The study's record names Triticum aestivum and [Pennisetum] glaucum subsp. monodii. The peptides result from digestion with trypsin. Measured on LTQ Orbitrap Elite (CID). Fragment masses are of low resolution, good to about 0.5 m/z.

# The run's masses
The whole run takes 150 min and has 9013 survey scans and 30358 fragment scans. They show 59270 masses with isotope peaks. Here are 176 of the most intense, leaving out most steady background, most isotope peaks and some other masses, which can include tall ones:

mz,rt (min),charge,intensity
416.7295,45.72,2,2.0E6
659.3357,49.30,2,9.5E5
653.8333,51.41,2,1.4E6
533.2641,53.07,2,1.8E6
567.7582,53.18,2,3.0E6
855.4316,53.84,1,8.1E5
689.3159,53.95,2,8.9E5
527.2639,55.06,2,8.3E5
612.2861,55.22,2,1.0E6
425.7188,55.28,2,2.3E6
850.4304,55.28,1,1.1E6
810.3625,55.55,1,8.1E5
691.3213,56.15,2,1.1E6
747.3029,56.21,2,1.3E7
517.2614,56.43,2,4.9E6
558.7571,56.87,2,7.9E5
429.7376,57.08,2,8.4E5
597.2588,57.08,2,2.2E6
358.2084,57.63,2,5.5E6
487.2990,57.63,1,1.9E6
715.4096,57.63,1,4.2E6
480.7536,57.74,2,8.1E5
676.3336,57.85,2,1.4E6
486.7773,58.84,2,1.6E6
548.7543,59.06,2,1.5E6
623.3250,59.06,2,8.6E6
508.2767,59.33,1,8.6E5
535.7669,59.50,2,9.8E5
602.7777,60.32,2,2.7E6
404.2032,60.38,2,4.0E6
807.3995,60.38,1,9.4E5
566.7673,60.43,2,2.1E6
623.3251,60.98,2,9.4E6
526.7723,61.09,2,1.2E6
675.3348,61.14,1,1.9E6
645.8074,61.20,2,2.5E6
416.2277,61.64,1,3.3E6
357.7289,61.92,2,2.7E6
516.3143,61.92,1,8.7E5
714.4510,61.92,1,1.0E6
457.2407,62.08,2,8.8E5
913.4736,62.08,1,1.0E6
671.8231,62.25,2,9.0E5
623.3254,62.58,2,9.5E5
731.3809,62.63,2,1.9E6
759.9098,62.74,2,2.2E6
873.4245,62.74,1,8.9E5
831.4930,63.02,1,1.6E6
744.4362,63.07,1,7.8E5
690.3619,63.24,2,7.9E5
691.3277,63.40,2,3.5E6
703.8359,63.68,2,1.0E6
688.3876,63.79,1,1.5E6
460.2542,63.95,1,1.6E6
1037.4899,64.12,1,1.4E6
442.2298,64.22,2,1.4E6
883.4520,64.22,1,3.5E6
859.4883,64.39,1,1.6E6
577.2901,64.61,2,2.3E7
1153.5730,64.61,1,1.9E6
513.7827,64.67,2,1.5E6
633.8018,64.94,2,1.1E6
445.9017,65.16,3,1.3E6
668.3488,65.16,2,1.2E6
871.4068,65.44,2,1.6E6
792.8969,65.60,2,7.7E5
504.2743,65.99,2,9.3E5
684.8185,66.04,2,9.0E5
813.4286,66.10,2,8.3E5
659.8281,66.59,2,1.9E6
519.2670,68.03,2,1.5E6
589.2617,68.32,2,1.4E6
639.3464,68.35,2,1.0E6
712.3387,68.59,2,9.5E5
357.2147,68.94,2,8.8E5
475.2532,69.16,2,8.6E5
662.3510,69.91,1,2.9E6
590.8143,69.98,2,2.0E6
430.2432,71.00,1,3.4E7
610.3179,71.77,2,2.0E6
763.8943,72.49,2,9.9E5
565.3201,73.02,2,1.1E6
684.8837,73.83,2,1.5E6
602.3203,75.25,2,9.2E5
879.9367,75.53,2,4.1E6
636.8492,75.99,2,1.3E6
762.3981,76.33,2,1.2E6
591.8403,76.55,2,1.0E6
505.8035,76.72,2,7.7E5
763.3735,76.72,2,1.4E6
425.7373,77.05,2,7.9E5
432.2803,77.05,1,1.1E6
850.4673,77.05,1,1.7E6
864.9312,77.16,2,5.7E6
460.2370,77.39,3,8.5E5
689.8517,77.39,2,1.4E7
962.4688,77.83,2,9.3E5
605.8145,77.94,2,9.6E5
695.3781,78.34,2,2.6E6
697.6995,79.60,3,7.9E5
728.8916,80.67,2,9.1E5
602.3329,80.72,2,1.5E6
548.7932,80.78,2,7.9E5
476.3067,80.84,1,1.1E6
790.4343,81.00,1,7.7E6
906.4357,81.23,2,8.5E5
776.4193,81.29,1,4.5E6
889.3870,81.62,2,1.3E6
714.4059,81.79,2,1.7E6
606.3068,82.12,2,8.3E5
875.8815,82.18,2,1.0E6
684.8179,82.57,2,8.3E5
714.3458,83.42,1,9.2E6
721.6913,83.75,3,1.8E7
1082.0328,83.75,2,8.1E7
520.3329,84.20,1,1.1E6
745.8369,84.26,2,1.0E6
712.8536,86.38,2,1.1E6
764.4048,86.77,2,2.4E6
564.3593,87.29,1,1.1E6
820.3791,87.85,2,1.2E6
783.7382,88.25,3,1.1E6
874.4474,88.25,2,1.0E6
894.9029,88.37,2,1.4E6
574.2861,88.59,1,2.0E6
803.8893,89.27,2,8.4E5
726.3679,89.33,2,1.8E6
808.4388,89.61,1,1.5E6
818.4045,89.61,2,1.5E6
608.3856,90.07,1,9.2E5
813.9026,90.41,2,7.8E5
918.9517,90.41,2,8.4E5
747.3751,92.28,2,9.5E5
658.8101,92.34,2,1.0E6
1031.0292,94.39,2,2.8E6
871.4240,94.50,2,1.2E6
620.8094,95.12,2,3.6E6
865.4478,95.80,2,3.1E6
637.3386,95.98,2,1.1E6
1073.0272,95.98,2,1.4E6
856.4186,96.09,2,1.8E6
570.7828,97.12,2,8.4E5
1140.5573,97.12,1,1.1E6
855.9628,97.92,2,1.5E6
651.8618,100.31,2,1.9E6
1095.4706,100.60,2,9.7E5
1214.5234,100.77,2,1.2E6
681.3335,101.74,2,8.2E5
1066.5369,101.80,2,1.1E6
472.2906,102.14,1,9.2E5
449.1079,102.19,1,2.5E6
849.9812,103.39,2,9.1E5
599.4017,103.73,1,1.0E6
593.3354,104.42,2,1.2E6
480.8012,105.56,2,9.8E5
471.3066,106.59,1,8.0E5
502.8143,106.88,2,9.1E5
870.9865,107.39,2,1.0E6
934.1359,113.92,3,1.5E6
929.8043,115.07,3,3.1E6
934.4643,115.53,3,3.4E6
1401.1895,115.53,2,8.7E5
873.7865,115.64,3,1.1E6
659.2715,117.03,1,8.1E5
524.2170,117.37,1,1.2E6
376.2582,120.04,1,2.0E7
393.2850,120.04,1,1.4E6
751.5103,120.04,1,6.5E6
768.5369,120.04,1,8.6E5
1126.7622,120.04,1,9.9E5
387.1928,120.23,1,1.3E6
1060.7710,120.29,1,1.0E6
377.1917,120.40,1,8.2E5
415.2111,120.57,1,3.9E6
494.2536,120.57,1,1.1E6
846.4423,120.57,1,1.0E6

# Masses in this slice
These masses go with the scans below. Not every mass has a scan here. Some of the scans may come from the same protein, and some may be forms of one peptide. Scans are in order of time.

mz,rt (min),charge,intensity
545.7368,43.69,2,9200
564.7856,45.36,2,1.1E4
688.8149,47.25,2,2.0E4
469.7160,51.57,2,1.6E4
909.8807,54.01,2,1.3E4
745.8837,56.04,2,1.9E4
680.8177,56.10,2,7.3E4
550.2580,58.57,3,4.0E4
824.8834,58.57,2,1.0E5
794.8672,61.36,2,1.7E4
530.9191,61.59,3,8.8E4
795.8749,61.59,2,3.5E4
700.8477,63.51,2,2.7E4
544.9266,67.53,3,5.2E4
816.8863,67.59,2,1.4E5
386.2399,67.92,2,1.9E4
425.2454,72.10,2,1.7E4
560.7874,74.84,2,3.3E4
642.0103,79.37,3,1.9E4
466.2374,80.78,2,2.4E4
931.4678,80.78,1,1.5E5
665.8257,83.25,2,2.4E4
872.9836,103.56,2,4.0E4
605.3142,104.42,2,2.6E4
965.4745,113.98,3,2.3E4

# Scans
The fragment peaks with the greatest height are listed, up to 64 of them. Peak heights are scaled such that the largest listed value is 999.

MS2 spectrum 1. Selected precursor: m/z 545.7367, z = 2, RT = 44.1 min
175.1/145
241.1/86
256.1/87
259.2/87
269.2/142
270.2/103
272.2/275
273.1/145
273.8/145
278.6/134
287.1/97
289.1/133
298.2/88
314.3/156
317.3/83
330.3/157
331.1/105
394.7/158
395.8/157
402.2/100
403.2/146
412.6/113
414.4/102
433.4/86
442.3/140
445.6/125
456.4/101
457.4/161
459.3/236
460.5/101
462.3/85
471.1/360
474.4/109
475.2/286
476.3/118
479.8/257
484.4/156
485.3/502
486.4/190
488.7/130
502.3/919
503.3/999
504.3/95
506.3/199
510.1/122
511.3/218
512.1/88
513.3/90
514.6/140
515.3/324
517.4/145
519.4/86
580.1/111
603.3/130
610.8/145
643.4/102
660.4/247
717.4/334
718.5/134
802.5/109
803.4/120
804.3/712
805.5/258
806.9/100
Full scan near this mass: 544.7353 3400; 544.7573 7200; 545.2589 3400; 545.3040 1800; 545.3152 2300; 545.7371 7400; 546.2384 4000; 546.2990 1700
ID: GGGDSGGQWRN
Certainty: confident
Source protein: RRM domain-containing protein (LOC123119132, A0A3B6MJX3, Triticum aestivum)
Marked peaks: y7 at 804.3 | y6 at 717.4 | y3 at 475.2 | y5 at 660.4 | b4-H2O at 269.2 | y6 M+1 at 718.5 | y2 at 289.1 | y4 at 603.3 | y3 M+1 at 476.3 | b4 at 287.1 | a4 at 259.2

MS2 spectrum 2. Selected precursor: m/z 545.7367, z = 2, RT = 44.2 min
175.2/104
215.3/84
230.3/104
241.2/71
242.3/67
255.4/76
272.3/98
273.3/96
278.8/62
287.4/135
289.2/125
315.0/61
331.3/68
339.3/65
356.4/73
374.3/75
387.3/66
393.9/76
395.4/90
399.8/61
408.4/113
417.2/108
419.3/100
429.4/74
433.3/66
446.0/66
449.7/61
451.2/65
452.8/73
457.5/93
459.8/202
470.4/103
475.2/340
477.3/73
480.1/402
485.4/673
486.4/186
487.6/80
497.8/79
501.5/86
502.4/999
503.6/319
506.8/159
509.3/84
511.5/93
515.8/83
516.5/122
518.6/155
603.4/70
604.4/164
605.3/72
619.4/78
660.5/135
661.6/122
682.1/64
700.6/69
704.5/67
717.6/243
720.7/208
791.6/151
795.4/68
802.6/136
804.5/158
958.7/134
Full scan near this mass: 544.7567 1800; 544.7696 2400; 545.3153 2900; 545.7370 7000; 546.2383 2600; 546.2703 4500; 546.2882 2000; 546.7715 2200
The same precursor as scan 1 and at about the same time. Shared peaks include scan 1's b4, y2, y3, y4, y5, y6 and y7.
ID: GGGDSGGQWRN
Certainty: confident
Source protein: RRM domain-containing protein (LOC123119132, A0A3B6MJX3, Triticum aestivum)
Marked peaks: b10 2+ or y9-H2O 2+ at 480.1 | y3 at 475.2 | y6 at 717.6 | y7 at 804.5 | b9 at 802.6 | b4 at 287.4 | y5 at 660.5 | b10 at 958.7 | y2 at 289.2 | b7-H2O at 470.4 | y2-NH3 at 272.3 | y3-H2O at 457.5 | b5 at 374.3 | b5-H2O at 356.4 | y4 at 603.4 | y6-NH3 at 700.6

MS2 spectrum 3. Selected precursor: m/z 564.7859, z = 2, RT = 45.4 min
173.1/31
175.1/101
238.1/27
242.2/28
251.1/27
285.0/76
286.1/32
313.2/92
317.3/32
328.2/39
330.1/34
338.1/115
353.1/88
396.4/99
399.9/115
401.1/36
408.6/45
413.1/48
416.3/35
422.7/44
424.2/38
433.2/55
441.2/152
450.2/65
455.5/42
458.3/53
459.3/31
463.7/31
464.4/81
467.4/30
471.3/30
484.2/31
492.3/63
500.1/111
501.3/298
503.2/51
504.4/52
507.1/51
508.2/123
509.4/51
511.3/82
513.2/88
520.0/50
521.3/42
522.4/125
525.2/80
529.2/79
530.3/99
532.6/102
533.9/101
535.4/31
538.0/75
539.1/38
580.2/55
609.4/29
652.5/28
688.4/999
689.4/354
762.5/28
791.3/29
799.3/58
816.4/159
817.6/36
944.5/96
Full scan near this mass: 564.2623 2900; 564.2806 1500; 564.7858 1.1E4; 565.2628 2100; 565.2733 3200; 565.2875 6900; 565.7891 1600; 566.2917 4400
ID: LAGAQPEESAR
Certainty: fairly confident
Source protein: 2-oxoglutarate-dependent dioxygenase DAO (CFC21_024143, A0A9R1EH33, Triticum aestivum)
Marked peaks: y6 at 688.4 | y6 M+1 at 689.4 | y7 at 816.4 | b5 at 441.2 | y10 2+ at 508.2 | y7-H2O 2+ at 399.9 | y1 at 175.1 | y9 at 944.5 | b4 at 313.2 | y7-NH3 at 799.3 | b6-NH3 at 521.3 | b5-NH3 at 424.2 | b3 at 242.2

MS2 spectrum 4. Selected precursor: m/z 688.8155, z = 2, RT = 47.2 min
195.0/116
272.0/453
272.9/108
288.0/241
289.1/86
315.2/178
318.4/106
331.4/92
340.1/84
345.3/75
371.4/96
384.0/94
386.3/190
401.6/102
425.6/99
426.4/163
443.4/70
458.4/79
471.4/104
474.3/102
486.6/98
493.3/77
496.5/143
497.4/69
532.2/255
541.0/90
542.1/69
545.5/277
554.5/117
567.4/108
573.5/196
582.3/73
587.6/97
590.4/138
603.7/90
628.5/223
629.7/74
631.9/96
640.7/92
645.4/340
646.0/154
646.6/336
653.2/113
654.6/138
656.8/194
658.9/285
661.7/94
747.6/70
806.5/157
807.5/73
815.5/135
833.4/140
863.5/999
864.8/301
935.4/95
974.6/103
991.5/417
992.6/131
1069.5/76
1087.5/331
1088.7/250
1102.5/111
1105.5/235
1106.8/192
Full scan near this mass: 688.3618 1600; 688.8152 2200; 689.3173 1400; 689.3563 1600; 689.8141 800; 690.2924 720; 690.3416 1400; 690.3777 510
ID: DGAAAQGNM[Oxidation]SSVPR
Certainty: confident
Source protein: Seed protein B32E (TaSAG2, D2KZ09, Triticum aestivum)
Marked peaks: y8 at 863.5 | y9 at 991.5 | b12-H2O at 1087.5 | b12-H2O M+1 at 1088.7 | b12 at 1105.5 | b5 at 386.3 | b4 at 315.2 | y7 at 806.5 | y9 2+ at 496.5 | y9 M+1 at 992.6 | y11 2+ at 567.4 | y3 at 371.4 | y4 at 458.4 | y7 M+1 at 807.5

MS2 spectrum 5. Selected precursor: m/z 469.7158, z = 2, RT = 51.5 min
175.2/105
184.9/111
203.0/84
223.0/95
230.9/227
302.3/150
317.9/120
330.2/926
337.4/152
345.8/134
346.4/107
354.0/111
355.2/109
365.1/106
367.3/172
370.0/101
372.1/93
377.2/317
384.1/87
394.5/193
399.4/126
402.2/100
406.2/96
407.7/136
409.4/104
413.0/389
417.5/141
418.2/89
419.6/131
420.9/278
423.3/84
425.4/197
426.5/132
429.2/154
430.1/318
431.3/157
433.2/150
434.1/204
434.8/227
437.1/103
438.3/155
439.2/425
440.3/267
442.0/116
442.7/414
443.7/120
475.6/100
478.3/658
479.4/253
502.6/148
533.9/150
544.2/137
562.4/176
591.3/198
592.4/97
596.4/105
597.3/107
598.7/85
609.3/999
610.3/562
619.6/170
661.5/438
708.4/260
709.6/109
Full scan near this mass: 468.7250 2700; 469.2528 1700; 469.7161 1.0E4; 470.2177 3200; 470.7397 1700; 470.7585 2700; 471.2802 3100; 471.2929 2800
ID: DDVMTTTR
Certainty: leaning
Source protein: Dirigent protein (CFC21_023417, A0A9R1EEC8, Triticum aestivum), if the peptide is right
Marked peaks: y5 at 609.3 | b3 at 330.2 | y4 at 478.3 | y3 at 377.2 | y6 at 708.4 | y4 M+1 at 479.4 | y5-H2O at 591.3 | b5-H2O at 544.2 | y6 M+1 at 709.6 | y1 at 175.2 | y5-H2O M+1 at 592.4 | a2 at 203.0

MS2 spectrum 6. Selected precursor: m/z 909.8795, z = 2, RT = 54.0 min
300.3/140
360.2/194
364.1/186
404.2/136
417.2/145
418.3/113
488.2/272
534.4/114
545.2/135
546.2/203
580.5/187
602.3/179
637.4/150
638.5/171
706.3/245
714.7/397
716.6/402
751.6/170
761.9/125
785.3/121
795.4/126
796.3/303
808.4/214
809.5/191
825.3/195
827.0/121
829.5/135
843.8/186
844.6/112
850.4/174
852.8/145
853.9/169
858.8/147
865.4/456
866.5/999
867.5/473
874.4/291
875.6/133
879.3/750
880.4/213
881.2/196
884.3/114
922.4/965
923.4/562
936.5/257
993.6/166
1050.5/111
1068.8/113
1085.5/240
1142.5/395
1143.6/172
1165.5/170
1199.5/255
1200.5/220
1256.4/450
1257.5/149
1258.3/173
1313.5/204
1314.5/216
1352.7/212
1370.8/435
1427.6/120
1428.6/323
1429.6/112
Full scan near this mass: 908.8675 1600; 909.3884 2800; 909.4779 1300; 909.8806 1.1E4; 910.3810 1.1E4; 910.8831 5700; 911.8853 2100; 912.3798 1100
ID: GGGGYGGGGGGYGGGGGGYGGQR
Certainty: confident
Source protein: RRM domain-containing protein (LOC123119132, A0A3B6MJX3, Triticum aestivum)
Marked peaks: y11 at 922.4 | b12-H2O at 879.3 | y11 M+1 at 923.4 | y10 at 865.4 | y15 at 1256.4 | y17 at 1370.8 | y18 2+ at 714.7 | y13 at 1142.5 | y19 2+ at 796.3 | b7-H2O at 488.2 | b13-H2O at 936.5 | y14 at 1199.5 | y12 at 1085.5 | y14 M+1 at 1200.5 | y9 at 808.4 | b12-H2O M+1 at 880.4 | y16 at 1313.5 | y3 at 360.2 | y5 at 580.5 | a5 at 364.1 | b9-H2O at 602.3 | y13 M+1 at 1143.6 | y6 at 637.4 | y15 M+1 at 1257.5 | y4 at 417.2 | y21 2+ at 852.8 | b8-H2O at 545.2 | y18 at 1427.6 | b15-H2O at 1050.5

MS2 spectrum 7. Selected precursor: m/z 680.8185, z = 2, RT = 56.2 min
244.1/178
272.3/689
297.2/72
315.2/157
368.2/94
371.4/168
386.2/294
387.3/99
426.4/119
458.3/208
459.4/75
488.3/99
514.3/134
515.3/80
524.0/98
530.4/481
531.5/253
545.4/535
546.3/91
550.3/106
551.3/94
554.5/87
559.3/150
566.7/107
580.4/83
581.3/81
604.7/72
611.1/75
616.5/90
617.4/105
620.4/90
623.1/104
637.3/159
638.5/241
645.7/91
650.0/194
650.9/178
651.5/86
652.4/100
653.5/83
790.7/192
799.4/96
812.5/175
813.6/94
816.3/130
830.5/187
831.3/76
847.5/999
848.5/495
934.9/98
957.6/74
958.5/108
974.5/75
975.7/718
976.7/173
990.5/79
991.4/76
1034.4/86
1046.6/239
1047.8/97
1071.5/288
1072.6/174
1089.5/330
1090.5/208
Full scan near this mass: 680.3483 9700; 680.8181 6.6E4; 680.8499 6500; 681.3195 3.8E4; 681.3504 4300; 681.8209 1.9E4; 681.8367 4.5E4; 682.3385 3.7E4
Relative to scan 4, this peptide measures about 15.99 Da lighter. Recurring here: that scan's b4, b5, y3 and y4. Shifted by that mass, divided by the ion's charge: scan 4's b12 to 1089.5, y8 to 847.5, y9 to 975.7, y9 2+ to 488.3, y11 2+ to 559.3.
ID: DGAAAQGNMSSVPR
Certainty: confident
Source protein: Seed protein B32E (TaSAG2, D2KZ09, Triticum aestivum)
Marked peaks: y8 at 847.5 | y9 at 975.7 | y2 at 272.3 | y5 at 545.4 | y8 M+1 at 848.5 | b12 at 1089.5 | b5 at 386.2 | b12-H2O at 1071.5 | y10 at 1046.6 | b12 M+1 at 1090.5 | y4 at 458.3 | b3 at 244.1 | y9 M+1 at 976.7 | y3 at 371.4 | b4 at 315.2 | y11 2+ at 559.3 | b6 at 514.3 | b9 at 816.3 | y9-NH3 at 958.5 | y9 2+ at 488.3 | b5 M+1 at 387.3 | y10 2+ at 524.0 | b9-NH3 at 799.4 | b5-H2O at 368.2 | y5 M+1 at 546.3 | b11 at 990.5 | y4 M+1 at 459.4 | y9-H2O at 957.6 | b4-H2O at 297.2

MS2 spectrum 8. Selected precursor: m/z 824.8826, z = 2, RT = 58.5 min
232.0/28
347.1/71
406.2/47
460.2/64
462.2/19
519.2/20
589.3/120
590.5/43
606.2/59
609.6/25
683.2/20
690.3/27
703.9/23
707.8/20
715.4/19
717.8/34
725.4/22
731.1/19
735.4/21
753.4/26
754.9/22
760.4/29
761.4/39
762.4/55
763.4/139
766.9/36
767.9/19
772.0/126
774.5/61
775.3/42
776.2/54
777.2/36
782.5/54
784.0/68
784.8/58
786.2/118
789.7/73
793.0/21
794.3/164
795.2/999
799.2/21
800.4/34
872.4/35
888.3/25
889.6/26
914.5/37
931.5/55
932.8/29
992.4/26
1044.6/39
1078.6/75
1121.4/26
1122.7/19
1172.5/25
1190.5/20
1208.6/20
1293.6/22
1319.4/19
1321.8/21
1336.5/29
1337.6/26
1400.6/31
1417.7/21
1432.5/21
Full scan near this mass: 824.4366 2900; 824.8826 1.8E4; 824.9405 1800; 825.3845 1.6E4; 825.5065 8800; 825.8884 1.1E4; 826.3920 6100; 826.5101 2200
ID: no confident match

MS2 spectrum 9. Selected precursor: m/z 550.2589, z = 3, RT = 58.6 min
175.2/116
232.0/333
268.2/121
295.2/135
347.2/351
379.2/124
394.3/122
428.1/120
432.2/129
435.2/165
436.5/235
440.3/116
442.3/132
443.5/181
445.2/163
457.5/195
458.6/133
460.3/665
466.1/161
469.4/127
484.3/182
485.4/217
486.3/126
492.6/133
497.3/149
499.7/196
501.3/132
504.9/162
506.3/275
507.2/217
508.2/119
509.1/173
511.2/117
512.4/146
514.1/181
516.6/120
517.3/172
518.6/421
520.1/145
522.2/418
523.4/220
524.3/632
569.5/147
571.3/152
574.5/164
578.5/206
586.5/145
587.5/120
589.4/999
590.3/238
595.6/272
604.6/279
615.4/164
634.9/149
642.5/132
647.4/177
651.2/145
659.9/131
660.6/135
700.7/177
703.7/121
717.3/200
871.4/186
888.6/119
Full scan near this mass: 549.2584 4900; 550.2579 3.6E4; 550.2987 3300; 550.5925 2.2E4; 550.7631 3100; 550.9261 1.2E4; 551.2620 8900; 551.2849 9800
ID: no reliable match

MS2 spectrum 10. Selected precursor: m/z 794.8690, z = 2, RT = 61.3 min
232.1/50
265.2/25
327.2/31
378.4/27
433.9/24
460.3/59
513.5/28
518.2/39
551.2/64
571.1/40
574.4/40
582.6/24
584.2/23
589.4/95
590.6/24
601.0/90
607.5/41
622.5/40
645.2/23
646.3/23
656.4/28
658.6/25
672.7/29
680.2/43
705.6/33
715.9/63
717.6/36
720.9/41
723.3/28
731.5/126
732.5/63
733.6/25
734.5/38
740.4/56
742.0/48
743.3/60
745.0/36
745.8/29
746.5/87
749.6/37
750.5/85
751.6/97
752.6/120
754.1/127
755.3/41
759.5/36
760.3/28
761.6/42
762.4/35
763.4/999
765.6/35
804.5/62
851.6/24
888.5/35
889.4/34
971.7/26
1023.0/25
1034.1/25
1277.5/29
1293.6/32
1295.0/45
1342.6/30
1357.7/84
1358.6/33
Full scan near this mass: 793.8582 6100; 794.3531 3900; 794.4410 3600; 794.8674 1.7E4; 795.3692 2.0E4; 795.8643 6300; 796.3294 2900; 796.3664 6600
ID: [Gln->pyro-Glu]-QAIEEM[Oxidation]NGKELDGR
Certainty: fairly confident
Source protein: RRM domain-containing protein (LOC123119132, A0A3B6MJX3, Triticum aestivum)
Marked peaks: y5 at 589.4 | b12 at 1357.7 | y4 at 460.3 | y2 at 232.1 | y6 at 717.6 | y8 at 888.5 | b12 M+1 at 1358.6 | y11 at 1293.6 | y5 M+1 at 590.6

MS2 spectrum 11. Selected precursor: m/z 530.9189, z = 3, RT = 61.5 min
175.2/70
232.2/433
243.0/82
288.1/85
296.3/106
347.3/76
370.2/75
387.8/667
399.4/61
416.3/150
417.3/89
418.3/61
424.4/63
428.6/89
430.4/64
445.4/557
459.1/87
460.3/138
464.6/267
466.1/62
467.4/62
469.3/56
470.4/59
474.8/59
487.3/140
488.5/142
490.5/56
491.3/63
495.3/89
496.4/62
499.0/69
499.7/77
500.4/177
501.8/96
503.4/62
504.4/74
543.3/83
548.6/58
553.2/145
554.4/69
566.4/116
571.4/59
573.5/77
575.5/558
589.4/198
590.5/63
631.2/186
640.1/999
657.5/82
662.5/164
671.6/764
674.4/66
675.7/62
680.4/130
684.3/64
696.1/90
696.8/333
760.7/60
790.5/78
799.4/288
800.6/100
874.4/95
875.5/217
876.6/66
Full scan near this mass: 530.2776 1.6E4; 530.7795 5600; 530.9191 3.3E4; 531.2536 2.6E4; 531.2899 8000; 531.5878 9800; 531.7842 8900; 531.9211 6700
Relative to scan 10, this peptide measures about 2.01 Da heavier. Recurring here: scan 10's y2, y4 and y5.
ID: QAIEEMN[Deamidated]GKELDGR
Certainty: confident
Source protein: RRM domain-containing protein (LOC123119132, A0A3B6MJX3, Triticum aestivum)
Marked peaks: y11 2+ at 640.1 | b12-H2O 2+ at 671.6 | y7 2+ at 387.8 | y10 2+ at 575.5 | y8 2+ at 445.4 | y2 at 232.2 | y12 2+ at 696.8 | b7-H2O at 799.4 | y5 at 589.4 | b5-H2O at 553.2 | y13 3+ at 488.5 | y4 at 460.3 | b12 2+ at 680.4 | b10 2+ or y10-H2O 2+ at 566.4 | b9 2+ or y9-H2O 2+ at 501.8 | b8 at 874.4 | a5 at 543.3 | y3 at 347.3 | y1 at 175.2 | b6-H2O at 684.3 | y5 M+1 at 590.5

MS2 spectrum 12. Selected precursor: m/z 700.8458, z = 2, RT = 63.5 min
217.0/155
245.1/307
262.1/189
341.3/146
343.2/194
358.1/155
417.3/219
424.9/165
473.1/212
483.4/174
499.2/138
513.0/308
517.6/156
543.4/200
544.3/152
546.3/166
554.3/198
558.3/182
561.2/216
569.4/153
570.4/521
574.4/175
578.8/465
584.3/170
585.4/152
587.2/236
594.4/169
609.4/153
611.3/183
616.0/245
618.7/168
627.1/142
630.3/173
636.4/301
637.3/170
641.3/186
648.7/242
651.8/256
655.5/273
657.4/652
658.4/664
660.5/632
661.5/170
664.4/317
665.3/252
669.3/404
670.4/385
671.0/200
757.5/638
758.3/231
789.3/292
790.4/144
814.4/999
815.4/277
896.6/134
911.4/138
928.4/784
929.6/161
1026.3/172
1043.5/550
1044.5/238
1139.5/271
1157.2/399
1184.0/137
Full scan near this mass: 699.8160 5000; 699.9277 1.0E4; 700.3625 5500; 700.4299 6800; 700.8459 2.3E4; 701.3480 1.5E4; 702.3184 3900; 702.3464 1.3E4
ID: MLLDNGPNEAQAK
Certainty: confident
Source protein: a variant or close relative of Uncharacterized protein (LOC123090852, A0A3B6IMT6, Triticum aestivum)
Marked peaks: y8 at 814.4 | y9 at 928.4 | y7 at 757.5 | y6 at 660.5 | y10 at 1043.5 | y11 2+ at 578.8 | b2 at 245.1 | y8 M+1 at 815.4 | y10 M+1 at 1044.5 | b5 at 587.2 | y7 M+1 at 758.3 | y4 at 417.3 | b4 at 473.1 | y6 M+1 at 661.5 | y5 at 546.3 | a2 at 217.0 | b3 at 358.1 | b5-H2O at 569.4 | y9-NH3 at 911.4

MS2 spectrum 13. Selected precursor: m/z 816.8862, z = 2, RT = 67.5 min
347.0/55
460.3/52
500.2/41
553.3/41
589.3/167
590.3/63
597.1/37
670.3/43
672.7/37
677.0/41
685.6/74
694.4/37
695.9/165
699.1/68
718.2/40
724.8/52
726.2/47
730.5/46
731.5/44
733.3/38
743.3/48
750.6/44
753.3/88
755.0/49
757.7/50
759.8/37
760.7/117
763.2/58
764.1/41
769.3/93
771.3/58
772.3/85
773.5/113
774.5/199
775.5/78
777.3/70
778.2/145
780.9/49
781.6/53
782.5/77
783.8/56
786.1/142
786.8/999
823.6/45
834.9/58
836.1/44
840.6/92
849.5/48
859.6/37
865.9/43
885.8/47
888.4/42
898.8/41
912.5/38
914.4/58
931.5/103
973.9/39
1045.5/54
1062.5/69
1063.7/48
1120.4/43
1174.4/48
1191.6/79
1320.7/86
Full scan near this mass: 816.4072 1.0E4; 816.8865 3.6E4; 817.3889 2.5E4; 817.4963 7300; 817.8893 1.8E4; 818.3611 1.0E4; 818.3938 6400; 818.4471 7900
Relative to scan 11, the neutral mass is about 42.02 Da heavier. Recurring here: that scan's y3, y4 and y5.
ID: QAIEEMNGK[Carbamyl]ELDGR
Certainty: tentative
Source protein: RRM domain-containing protein (LOC123119132, A0A3B6MJX3, Triticum aestivum), if the peptide is right
Marked peaks: y5 at 589.3 | y8 at 931.5 | y13 2+ at 753.3 | y11 at 1320.7 | y10 at 1191.6 | y9 at 1062.5 | y5 M+1 at 590.3 | y8-NH3 at 914.4 | y3 at 347.0 | y9-NH3 at 1045.5 | y4 at 460.3 | y10-NH3 at 1174.4 | b5-H2O at 553.3

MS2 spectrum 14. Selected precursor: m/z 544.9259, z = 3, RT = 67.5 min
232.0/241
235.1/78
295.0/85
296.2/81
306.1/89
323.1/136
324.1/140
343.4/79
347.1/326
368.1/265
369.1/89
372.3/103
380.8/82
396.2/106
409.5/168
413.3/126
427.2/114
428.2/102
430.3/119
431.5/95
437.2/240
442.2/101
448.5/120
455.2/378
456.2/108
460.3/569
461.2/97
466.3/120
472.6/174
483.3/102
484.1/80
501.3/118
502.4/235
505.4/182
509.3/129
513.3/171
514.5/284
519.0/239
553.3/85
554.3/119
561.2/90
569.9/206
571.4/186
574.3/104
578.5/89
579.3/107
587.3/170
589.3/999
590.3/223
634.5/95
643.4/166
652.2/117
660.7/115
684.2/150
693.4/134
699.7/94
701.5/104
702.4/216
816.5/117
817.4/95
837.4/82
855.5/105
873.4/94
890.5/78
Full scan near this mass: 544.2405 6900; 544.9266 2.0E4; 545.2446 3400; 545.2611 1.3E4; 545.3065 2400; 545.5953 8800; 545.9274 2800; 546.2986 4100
Relative to scan 11, the neutral mass is about 42.02 Da heavier. Shared peaks include that scan's y2, y3, y4 and y5. Shifted by that mass, divided by the ion's charge: scan 11's b12 2+ to 701.5, y8 2+ to 466.3, y11 2+ to 660.7.
ID: QAIEEMNGK[Carbamyl]ELDGR
Certainty: fairly confident
Source protein: RRM domain-containing protein (LOC123119132, A0A3B6MJX3, Triticum aestivum)
Marked peaks: y5 at 589.3 | y4 at 460.3 | y3 at 347.1 | y2 at 232.0 | b8 2+ at 437.2 | y5 M+1 at 590.3 | b6 at 702.4 | b5 or y5-H2O at 571.4 | b10 2+ or y10-H2O 2+ at 587.3 | y7 2+ at 409.5 | y8 2+ at 466.3 | b7 at 816.5 | y11 2+ at 660.7 | b12 2+ at 701.5 | b4 at 442.2 | y4 M+1 at 461.2 | b8 at 873.4 | b5-H2O at 553.3

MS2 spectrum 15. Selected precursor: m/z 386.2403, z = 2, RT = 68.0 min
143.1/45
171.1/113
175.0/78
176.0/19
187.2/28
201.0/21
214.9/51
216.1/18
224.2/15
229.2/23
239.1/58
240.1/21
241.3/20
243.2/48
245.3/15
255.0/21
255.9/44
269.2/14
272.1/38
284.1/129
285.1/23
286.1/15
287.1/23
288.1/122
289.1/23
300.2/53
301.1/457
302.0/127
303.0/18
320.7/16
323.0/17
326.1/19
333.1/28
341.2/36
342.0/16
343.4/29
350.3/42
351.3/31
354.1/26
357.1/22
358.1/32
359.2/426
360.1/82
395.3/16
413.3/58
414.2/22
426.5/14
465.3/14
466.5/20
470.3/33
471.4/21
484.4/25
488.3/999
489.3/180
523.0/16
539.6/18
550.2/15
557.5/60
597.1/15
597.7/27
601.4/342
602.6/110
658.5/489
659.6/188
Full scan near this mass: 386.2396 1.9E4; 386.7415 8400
ID: LGIEALR
Certainty: confident
Source protein: Uncharacterized protein (LOC123090852, A0A3B6IMT6, Triticum aestivum)
Marked peaks: y4 at 488.3 | y6 at 658.5 | y5 2+ at 301.1 | y3 at 359.2 | y5 at 601.4 | y6 M+1 at 659.6 | y4 M+1 at 489.3 | b3 at 284.1 | y2 at 288.1 | b2 at 171.1 | y5 M+1 at 602.6 | y3 M+1 at 360.1 | y1 at 175.0 | b4 at 413.3 | a2 at 143.1 | y3-H2O at 341.2 | y4-H2O at 470.3 | b4 M+1 at 414.2

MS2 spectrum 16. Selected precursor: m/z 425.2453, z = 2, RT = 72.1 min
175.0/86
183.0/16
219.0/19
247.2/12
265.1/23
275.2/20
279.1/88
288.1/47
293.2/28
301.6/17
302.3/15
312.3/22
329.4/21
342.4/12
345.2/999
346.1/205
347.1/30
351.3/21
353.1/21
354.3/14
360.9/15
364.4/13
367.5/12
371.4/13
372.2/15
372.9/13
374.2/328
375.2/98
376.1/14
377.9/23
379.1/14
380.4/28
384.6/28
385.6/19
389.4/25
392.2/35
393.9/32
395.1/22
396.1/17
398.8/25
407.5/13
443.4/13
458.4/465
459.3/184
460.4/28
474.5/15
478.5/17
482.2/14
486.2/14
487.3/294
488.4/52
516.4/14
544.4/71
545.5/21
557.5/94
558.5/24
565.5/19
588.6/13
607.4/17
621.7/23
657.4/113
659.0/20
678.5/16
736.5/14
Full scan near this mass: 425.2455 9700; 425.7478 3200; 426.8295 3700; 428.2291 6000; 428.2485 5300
ID: EYVLGLR
Certainty: confident
Source protein: Uncharacterized protein (LOC123090852, A0A3B6IMT6, Triticum aestivum)
Marked peaks: y3 at 345.2 | y4 at 458.4 | b3-H2O at 374.2 | b4-H2O at 487.3 | y4 M+1 at 459.3 | b6-H2O at 657.4 | b3-H2O M+1 at 375.2 | y5 at 557.5 | y5 2+ at 279.1 | y1 at 175.0 | b4-H2O M+1 at 488.4 | y2 at 288.1 | b3 at 392.2 | b2 at 293.2 | y5 M+1 at 558.5 | a2 at 265.1

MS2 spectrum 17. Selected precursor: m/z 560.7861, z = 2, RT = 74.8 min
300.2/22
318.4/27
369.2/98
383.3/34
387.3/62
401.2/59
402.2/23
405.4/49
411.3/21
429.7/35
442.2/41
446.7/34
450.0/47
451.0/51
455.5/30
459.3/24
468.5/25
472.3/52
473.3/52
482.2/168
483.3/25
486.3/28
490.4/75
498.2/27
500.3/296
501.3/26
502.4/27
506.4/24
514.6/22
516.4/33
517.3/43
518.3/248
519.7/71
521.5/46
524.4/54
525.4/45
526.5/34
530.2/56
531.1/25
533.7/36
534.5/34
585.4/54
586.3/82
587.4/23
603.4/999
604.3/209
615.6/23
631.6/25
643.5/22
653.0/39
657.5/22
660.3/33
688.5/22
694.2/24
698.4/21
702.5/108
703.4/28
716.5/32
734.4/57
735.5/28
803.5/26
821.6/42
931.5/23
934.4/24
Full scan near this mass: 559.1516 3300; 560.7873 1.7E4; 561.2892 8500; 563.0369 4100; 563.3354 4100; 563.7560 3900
ID: [Acetyl]-M[Oxidation]KSLLGEER
Certainty: confident
Source protein: Amino acid transporter transmembrane domain-containing protein (CFC21_081347, A0A9R1L3Y8, Triticum aestivum)
Marked peaks: y5 at 603.4 | b4-H2O at 500.3 | b4 at 518.3 | y5 M+1 at 604.3 | y5-NH3 at 586.3 | b3-H2O at 387.3 | y5-H2O at 585.4 | y4-H2O at 472.3 | b3 at 405.4 | y6 at 716.5 | y7 at 803.5 | b5 at 631.6 | y5-NH3 M+1 at 587.4 | b2-H2O at 300.2 | b6 at 688.5

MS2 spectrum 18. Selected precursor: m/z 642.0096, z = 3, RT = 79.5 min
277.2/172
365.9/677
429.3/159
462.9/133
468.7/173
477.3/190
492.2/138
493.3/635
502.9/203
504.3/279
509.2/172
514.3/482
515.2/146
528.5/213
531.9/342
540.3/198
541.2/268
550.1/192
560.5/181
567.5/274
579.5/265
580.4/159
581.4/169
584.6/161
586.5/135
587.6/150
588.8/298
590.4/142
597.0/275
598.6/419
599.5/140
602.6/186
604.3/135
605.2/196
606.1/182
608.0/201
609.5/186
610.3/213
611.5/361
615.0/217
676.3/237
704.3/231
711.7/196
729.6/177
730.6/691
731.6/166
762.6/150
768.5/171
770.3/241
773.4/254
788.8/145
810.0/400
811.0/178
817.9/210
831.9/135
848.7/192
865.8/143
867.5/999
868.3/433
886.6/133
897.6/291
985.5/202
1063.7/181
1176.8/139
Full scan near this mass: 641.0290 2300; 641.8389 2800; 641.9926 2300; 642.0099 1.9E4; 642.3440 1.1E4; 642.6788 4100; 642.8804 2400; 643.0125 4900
ID: no peptide assigned

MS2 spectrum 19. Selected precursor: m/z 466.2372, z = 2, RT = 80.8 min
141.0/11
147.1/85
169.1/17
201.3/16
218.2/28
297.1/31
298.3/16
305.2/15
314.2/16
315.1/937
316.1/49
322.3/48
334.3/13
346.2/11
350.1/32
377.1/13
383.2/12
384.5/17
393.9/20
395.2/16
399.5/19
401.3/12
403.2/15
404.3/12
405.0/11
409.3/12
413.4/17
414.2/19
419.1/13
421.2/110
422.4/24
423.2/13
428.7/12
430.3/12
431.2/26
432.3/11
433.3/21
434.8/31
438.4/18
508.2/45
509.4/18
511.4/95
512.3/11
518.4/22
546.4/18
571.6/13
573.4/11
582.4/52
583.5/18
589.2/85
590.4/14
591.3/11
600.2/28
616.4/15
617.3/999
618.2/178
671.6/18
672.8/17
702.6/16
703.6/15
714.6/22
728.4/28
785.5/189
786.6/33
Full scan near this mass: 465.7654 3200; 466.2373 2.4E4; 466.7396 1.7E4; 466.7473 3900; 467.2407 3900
ID: WYAPVPAQ
Certainty: confident
Source protein: PRA1 family protein (A0A3B6EBS8, Triticum aestivum)
Marked peaks: b5 at 617.3 | y3 at 315.1 | b7 at 785.5 | b5 M+1 at 618.2 | b3 at 421.2 | y5 at 511.4 | y1 at 147.1 | y6 at 582.4 | a2 at 322.3 | b7 M+1 at 786.6 | b2 at 350.1 | y3-H2O at 297.1 | y7-NH3 at 728.4 | y2 at 218.2 | b4 at 518.4 | b6 at 714.6 | y6 M+1 at 583.5 | y5 M+1 at 512.3

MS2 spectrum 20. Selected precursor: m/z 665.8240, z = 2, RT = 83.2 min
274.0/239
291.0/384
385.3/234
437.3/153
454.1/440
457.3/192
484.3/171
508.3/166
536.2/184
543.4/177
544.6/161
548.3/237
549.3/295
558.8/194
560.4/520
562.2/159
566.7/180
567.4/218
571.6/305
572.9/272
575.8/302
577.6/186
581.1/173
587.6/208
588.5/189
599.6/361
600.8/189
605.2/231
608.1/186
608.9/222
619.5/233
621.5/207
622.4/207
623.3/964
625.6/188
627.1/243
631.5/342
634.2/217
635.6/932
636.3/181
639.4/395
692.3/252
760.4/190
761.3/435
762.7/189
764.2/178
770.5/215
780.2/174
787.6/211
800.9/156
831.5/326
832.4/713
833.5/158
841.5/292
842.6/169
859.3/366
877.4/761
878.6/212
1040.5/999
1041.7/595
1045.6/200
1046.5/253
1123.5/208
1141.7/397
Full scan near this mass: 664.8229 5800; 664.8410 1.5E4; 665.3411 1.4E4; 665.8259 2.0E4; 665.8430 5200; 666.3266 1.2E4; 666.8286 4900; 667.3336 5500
ID: no confident match

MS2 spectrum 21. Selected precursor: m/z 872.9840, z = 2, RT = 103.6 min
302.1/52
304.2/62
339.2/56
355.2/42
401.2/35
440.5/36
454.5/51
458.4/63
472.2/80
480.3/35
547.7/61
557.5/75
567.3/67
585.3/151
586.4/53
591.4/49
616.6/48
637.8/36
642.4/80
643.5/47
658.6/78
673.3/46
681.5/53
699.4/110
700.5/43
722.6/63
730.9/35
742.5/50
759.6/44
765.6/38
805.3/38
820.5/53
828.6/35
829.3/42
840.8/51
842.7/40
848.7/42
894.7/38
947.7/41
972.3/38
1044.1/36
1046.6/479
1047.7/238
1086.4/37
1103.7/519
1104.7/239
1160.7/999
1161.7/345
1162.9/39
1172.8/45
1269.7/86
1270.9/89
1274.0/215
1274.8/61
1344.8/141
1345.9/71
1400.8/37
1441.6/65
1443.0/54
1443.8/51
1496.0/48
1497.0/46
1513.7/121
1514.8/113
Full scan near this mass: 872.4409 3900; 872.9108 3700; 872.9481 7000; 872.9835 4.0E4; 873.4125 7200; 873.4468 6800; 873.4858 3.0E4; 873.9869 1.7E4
ID: NDLELIQAFLKDIGR
Certainty: leaning
Source protein: NB-ARC domain-containing protein (A0A3B6AQT5, Triticum aestivum), if the peptide is right
Marked peaks: y10 at 1160.7 | y10 M+1 at 1161.7 | y11 at 1274.0 | b5 at 585.3 | b13 at 1513.7 | b13 M+1 at 1514.8 | b4 at 472.2 | b5-H2O at 567.3 | y11 M+1 at 1274.8 | b5 M+1 at 586.4 | b6-NH3 at 681.5 | b12 at 1400.8

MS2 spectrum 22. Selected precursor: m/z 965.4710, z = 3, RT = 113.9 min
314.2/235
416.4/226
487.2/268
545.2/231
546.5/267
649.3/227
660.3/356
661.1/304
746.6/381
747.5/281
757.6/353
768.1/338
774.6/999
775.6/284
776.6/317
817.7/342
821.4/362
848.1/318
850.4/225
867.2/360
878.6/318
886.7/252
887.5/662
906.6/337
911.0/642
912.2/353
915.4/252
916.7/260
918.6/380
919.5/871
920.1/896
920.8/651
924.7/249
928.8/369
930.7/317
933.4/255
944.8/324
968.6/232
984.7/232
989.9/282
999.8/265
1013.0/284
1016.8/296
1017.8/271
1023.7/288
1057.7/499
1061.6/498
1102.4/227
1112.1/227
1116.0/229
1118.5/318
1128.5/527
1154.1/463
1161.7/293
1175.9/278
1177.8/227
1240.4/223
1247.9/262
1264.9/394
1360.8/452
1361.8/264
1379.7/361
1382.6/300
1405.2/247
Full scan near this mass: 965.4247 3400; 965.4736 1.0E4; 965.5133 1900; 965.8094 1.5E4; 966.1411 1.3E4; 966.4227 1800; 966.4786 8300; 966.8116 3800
ID: VM[Oxidation]DLVSDTGDESLLFQALGLNDELQR
Certainty: fairly confident
Source protein: Seed protein B32E (TaSAG2, D2KZ09, Triticum aestivum)
Marked peaks: y6 at 774.6 | b17 2+ at 919.5 | y7 at 887.5 | y10 at 1128.5 | y9 at 1057.7 | b25 2+ at 1360.8 | b14 2+ at 746.6 | y5 at 660.3 | b21 2+ at 1118.5 | b7 at 776.6 | y6 M+1 at 775.6 | b22 2+ at 1175.9 | y4 at 545.2 | y3 at 416.4 | b23 2+ at 1240.4

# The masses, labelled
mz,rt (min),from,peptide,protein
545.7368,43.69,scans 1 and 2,GGGDSGGQWRN,RRM domain-containing protein (A0A3B6MJX3)
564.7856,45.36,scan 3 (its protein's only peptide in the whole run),LAGAQPEESAR,2-oxoglutarate-dependent dioxygenase DAO (A0A9R1EH33) (rests on one peptide)
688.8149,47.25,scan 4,DGAAAQGNM[Oxidation]SSVPR,TaSAG2
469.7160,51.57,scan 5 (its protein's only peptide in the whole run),DDVMTTTR (uncertain),"Dirigent protein (A0A9R1EEC8), if the peptide is right (rests on one peptide)"
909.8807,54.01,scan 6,GGGGYGGGGGGYGGGGGGYGGQR,RRM domain-containing protein (A0A3B6MJX3)
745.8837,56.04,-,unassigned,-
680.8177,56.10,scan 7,DGAAAQGNMSSVPR,TaSAG2
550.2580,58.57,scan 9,unassigned,-
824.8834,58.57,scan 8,unassigned,-
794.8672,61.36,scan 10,[Gln->pyro-Glu]-QAIEEM[Oxidation]NGKELDGR,RRM domain-containing protein (A0A3B6MJX3)
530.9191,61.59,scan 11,QAIEEMN[Deamidated]GKELDGR,RRM domain-containing protein (A0A3B6MJX3)
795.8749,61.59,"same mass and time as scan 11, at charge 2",QAIEEMN[Deamidated]GKELDGR,RRM domain-containing protein (A0A3B6MJX3)
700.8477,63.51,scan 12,MLLDNGPNEAQAK,a variant or close relative of Uncharacterized protein (A0A3B6IMT6)
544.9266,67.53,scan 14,QAIEEMNGK[Carbamyl]ELDGR,RRM domain-containing protein (A0A3B6MJX3)
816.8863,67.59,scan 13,QAIEEMNGK[Carbamyl]ELDGR (uncertain),"RRM domain-containing protein (A0A3B6MJX3), if the peptide is right"
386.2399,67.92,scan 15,LGIEALR,Uncharacterized protein (A0A3B6IMT6)
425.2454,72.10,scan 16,EYVLGLR,Uncharacterized protein (A0A3B6IMT6)
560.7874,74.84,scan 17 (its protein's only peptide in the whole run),[Acetyl]-M[Oxidation]KSLLGEER,Amino acid transporter transmembrane domain-containing protein (A0A9R1L3Y8) (rests on one peptide)
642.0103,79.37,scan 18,unassigned,-
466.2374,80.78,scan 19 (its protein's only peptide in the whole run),WYAPVPAQ,PRA1 family protein (A0A3B6EBS8) (rests on one peptide)
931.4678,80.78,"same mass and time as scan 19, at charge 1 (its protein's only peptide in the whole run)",WYAPVPAQ,PRA1 family protein (A0A3B6EBS8) (rests on one peptide)
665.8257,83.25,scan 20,unassigned,-
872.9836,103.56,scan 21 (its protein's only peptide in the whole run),NDLELIQAFLKDIGR (uncertain),"NB-ARC domain-containing protein (A0A3B6AQT5), if the peptide is right (rests on one peptide)"
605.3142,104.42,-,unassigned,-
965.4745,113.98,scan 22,VM[Oxidation]DLVSDTGDESLLFQALGLNDELQR,TaSAG2

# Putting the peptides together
- Scans 1, 2, 6, 10, 11 and 14: 3 peptides of RRM domain-containing protein (LOC123119132, A0A3B6MJX3, Triticum aestivum). These scans cover residues 62-75 and 141-174 of its 174 residues. Scan 13 may belong here too.
- Scans 4, 7 and 22: 2 peptides of Seed protein B32E (TaSAG2, D2KZ09, Triticum aestivum). These scans cover residues 238-263 and 328-341 of its 576 residues.
- Scans 12, 15 and 16: 3 peptides of Uncharacterized protein (LOC123090852, A0A3B6IMT6, Triticum aestivum) or of its close relatives.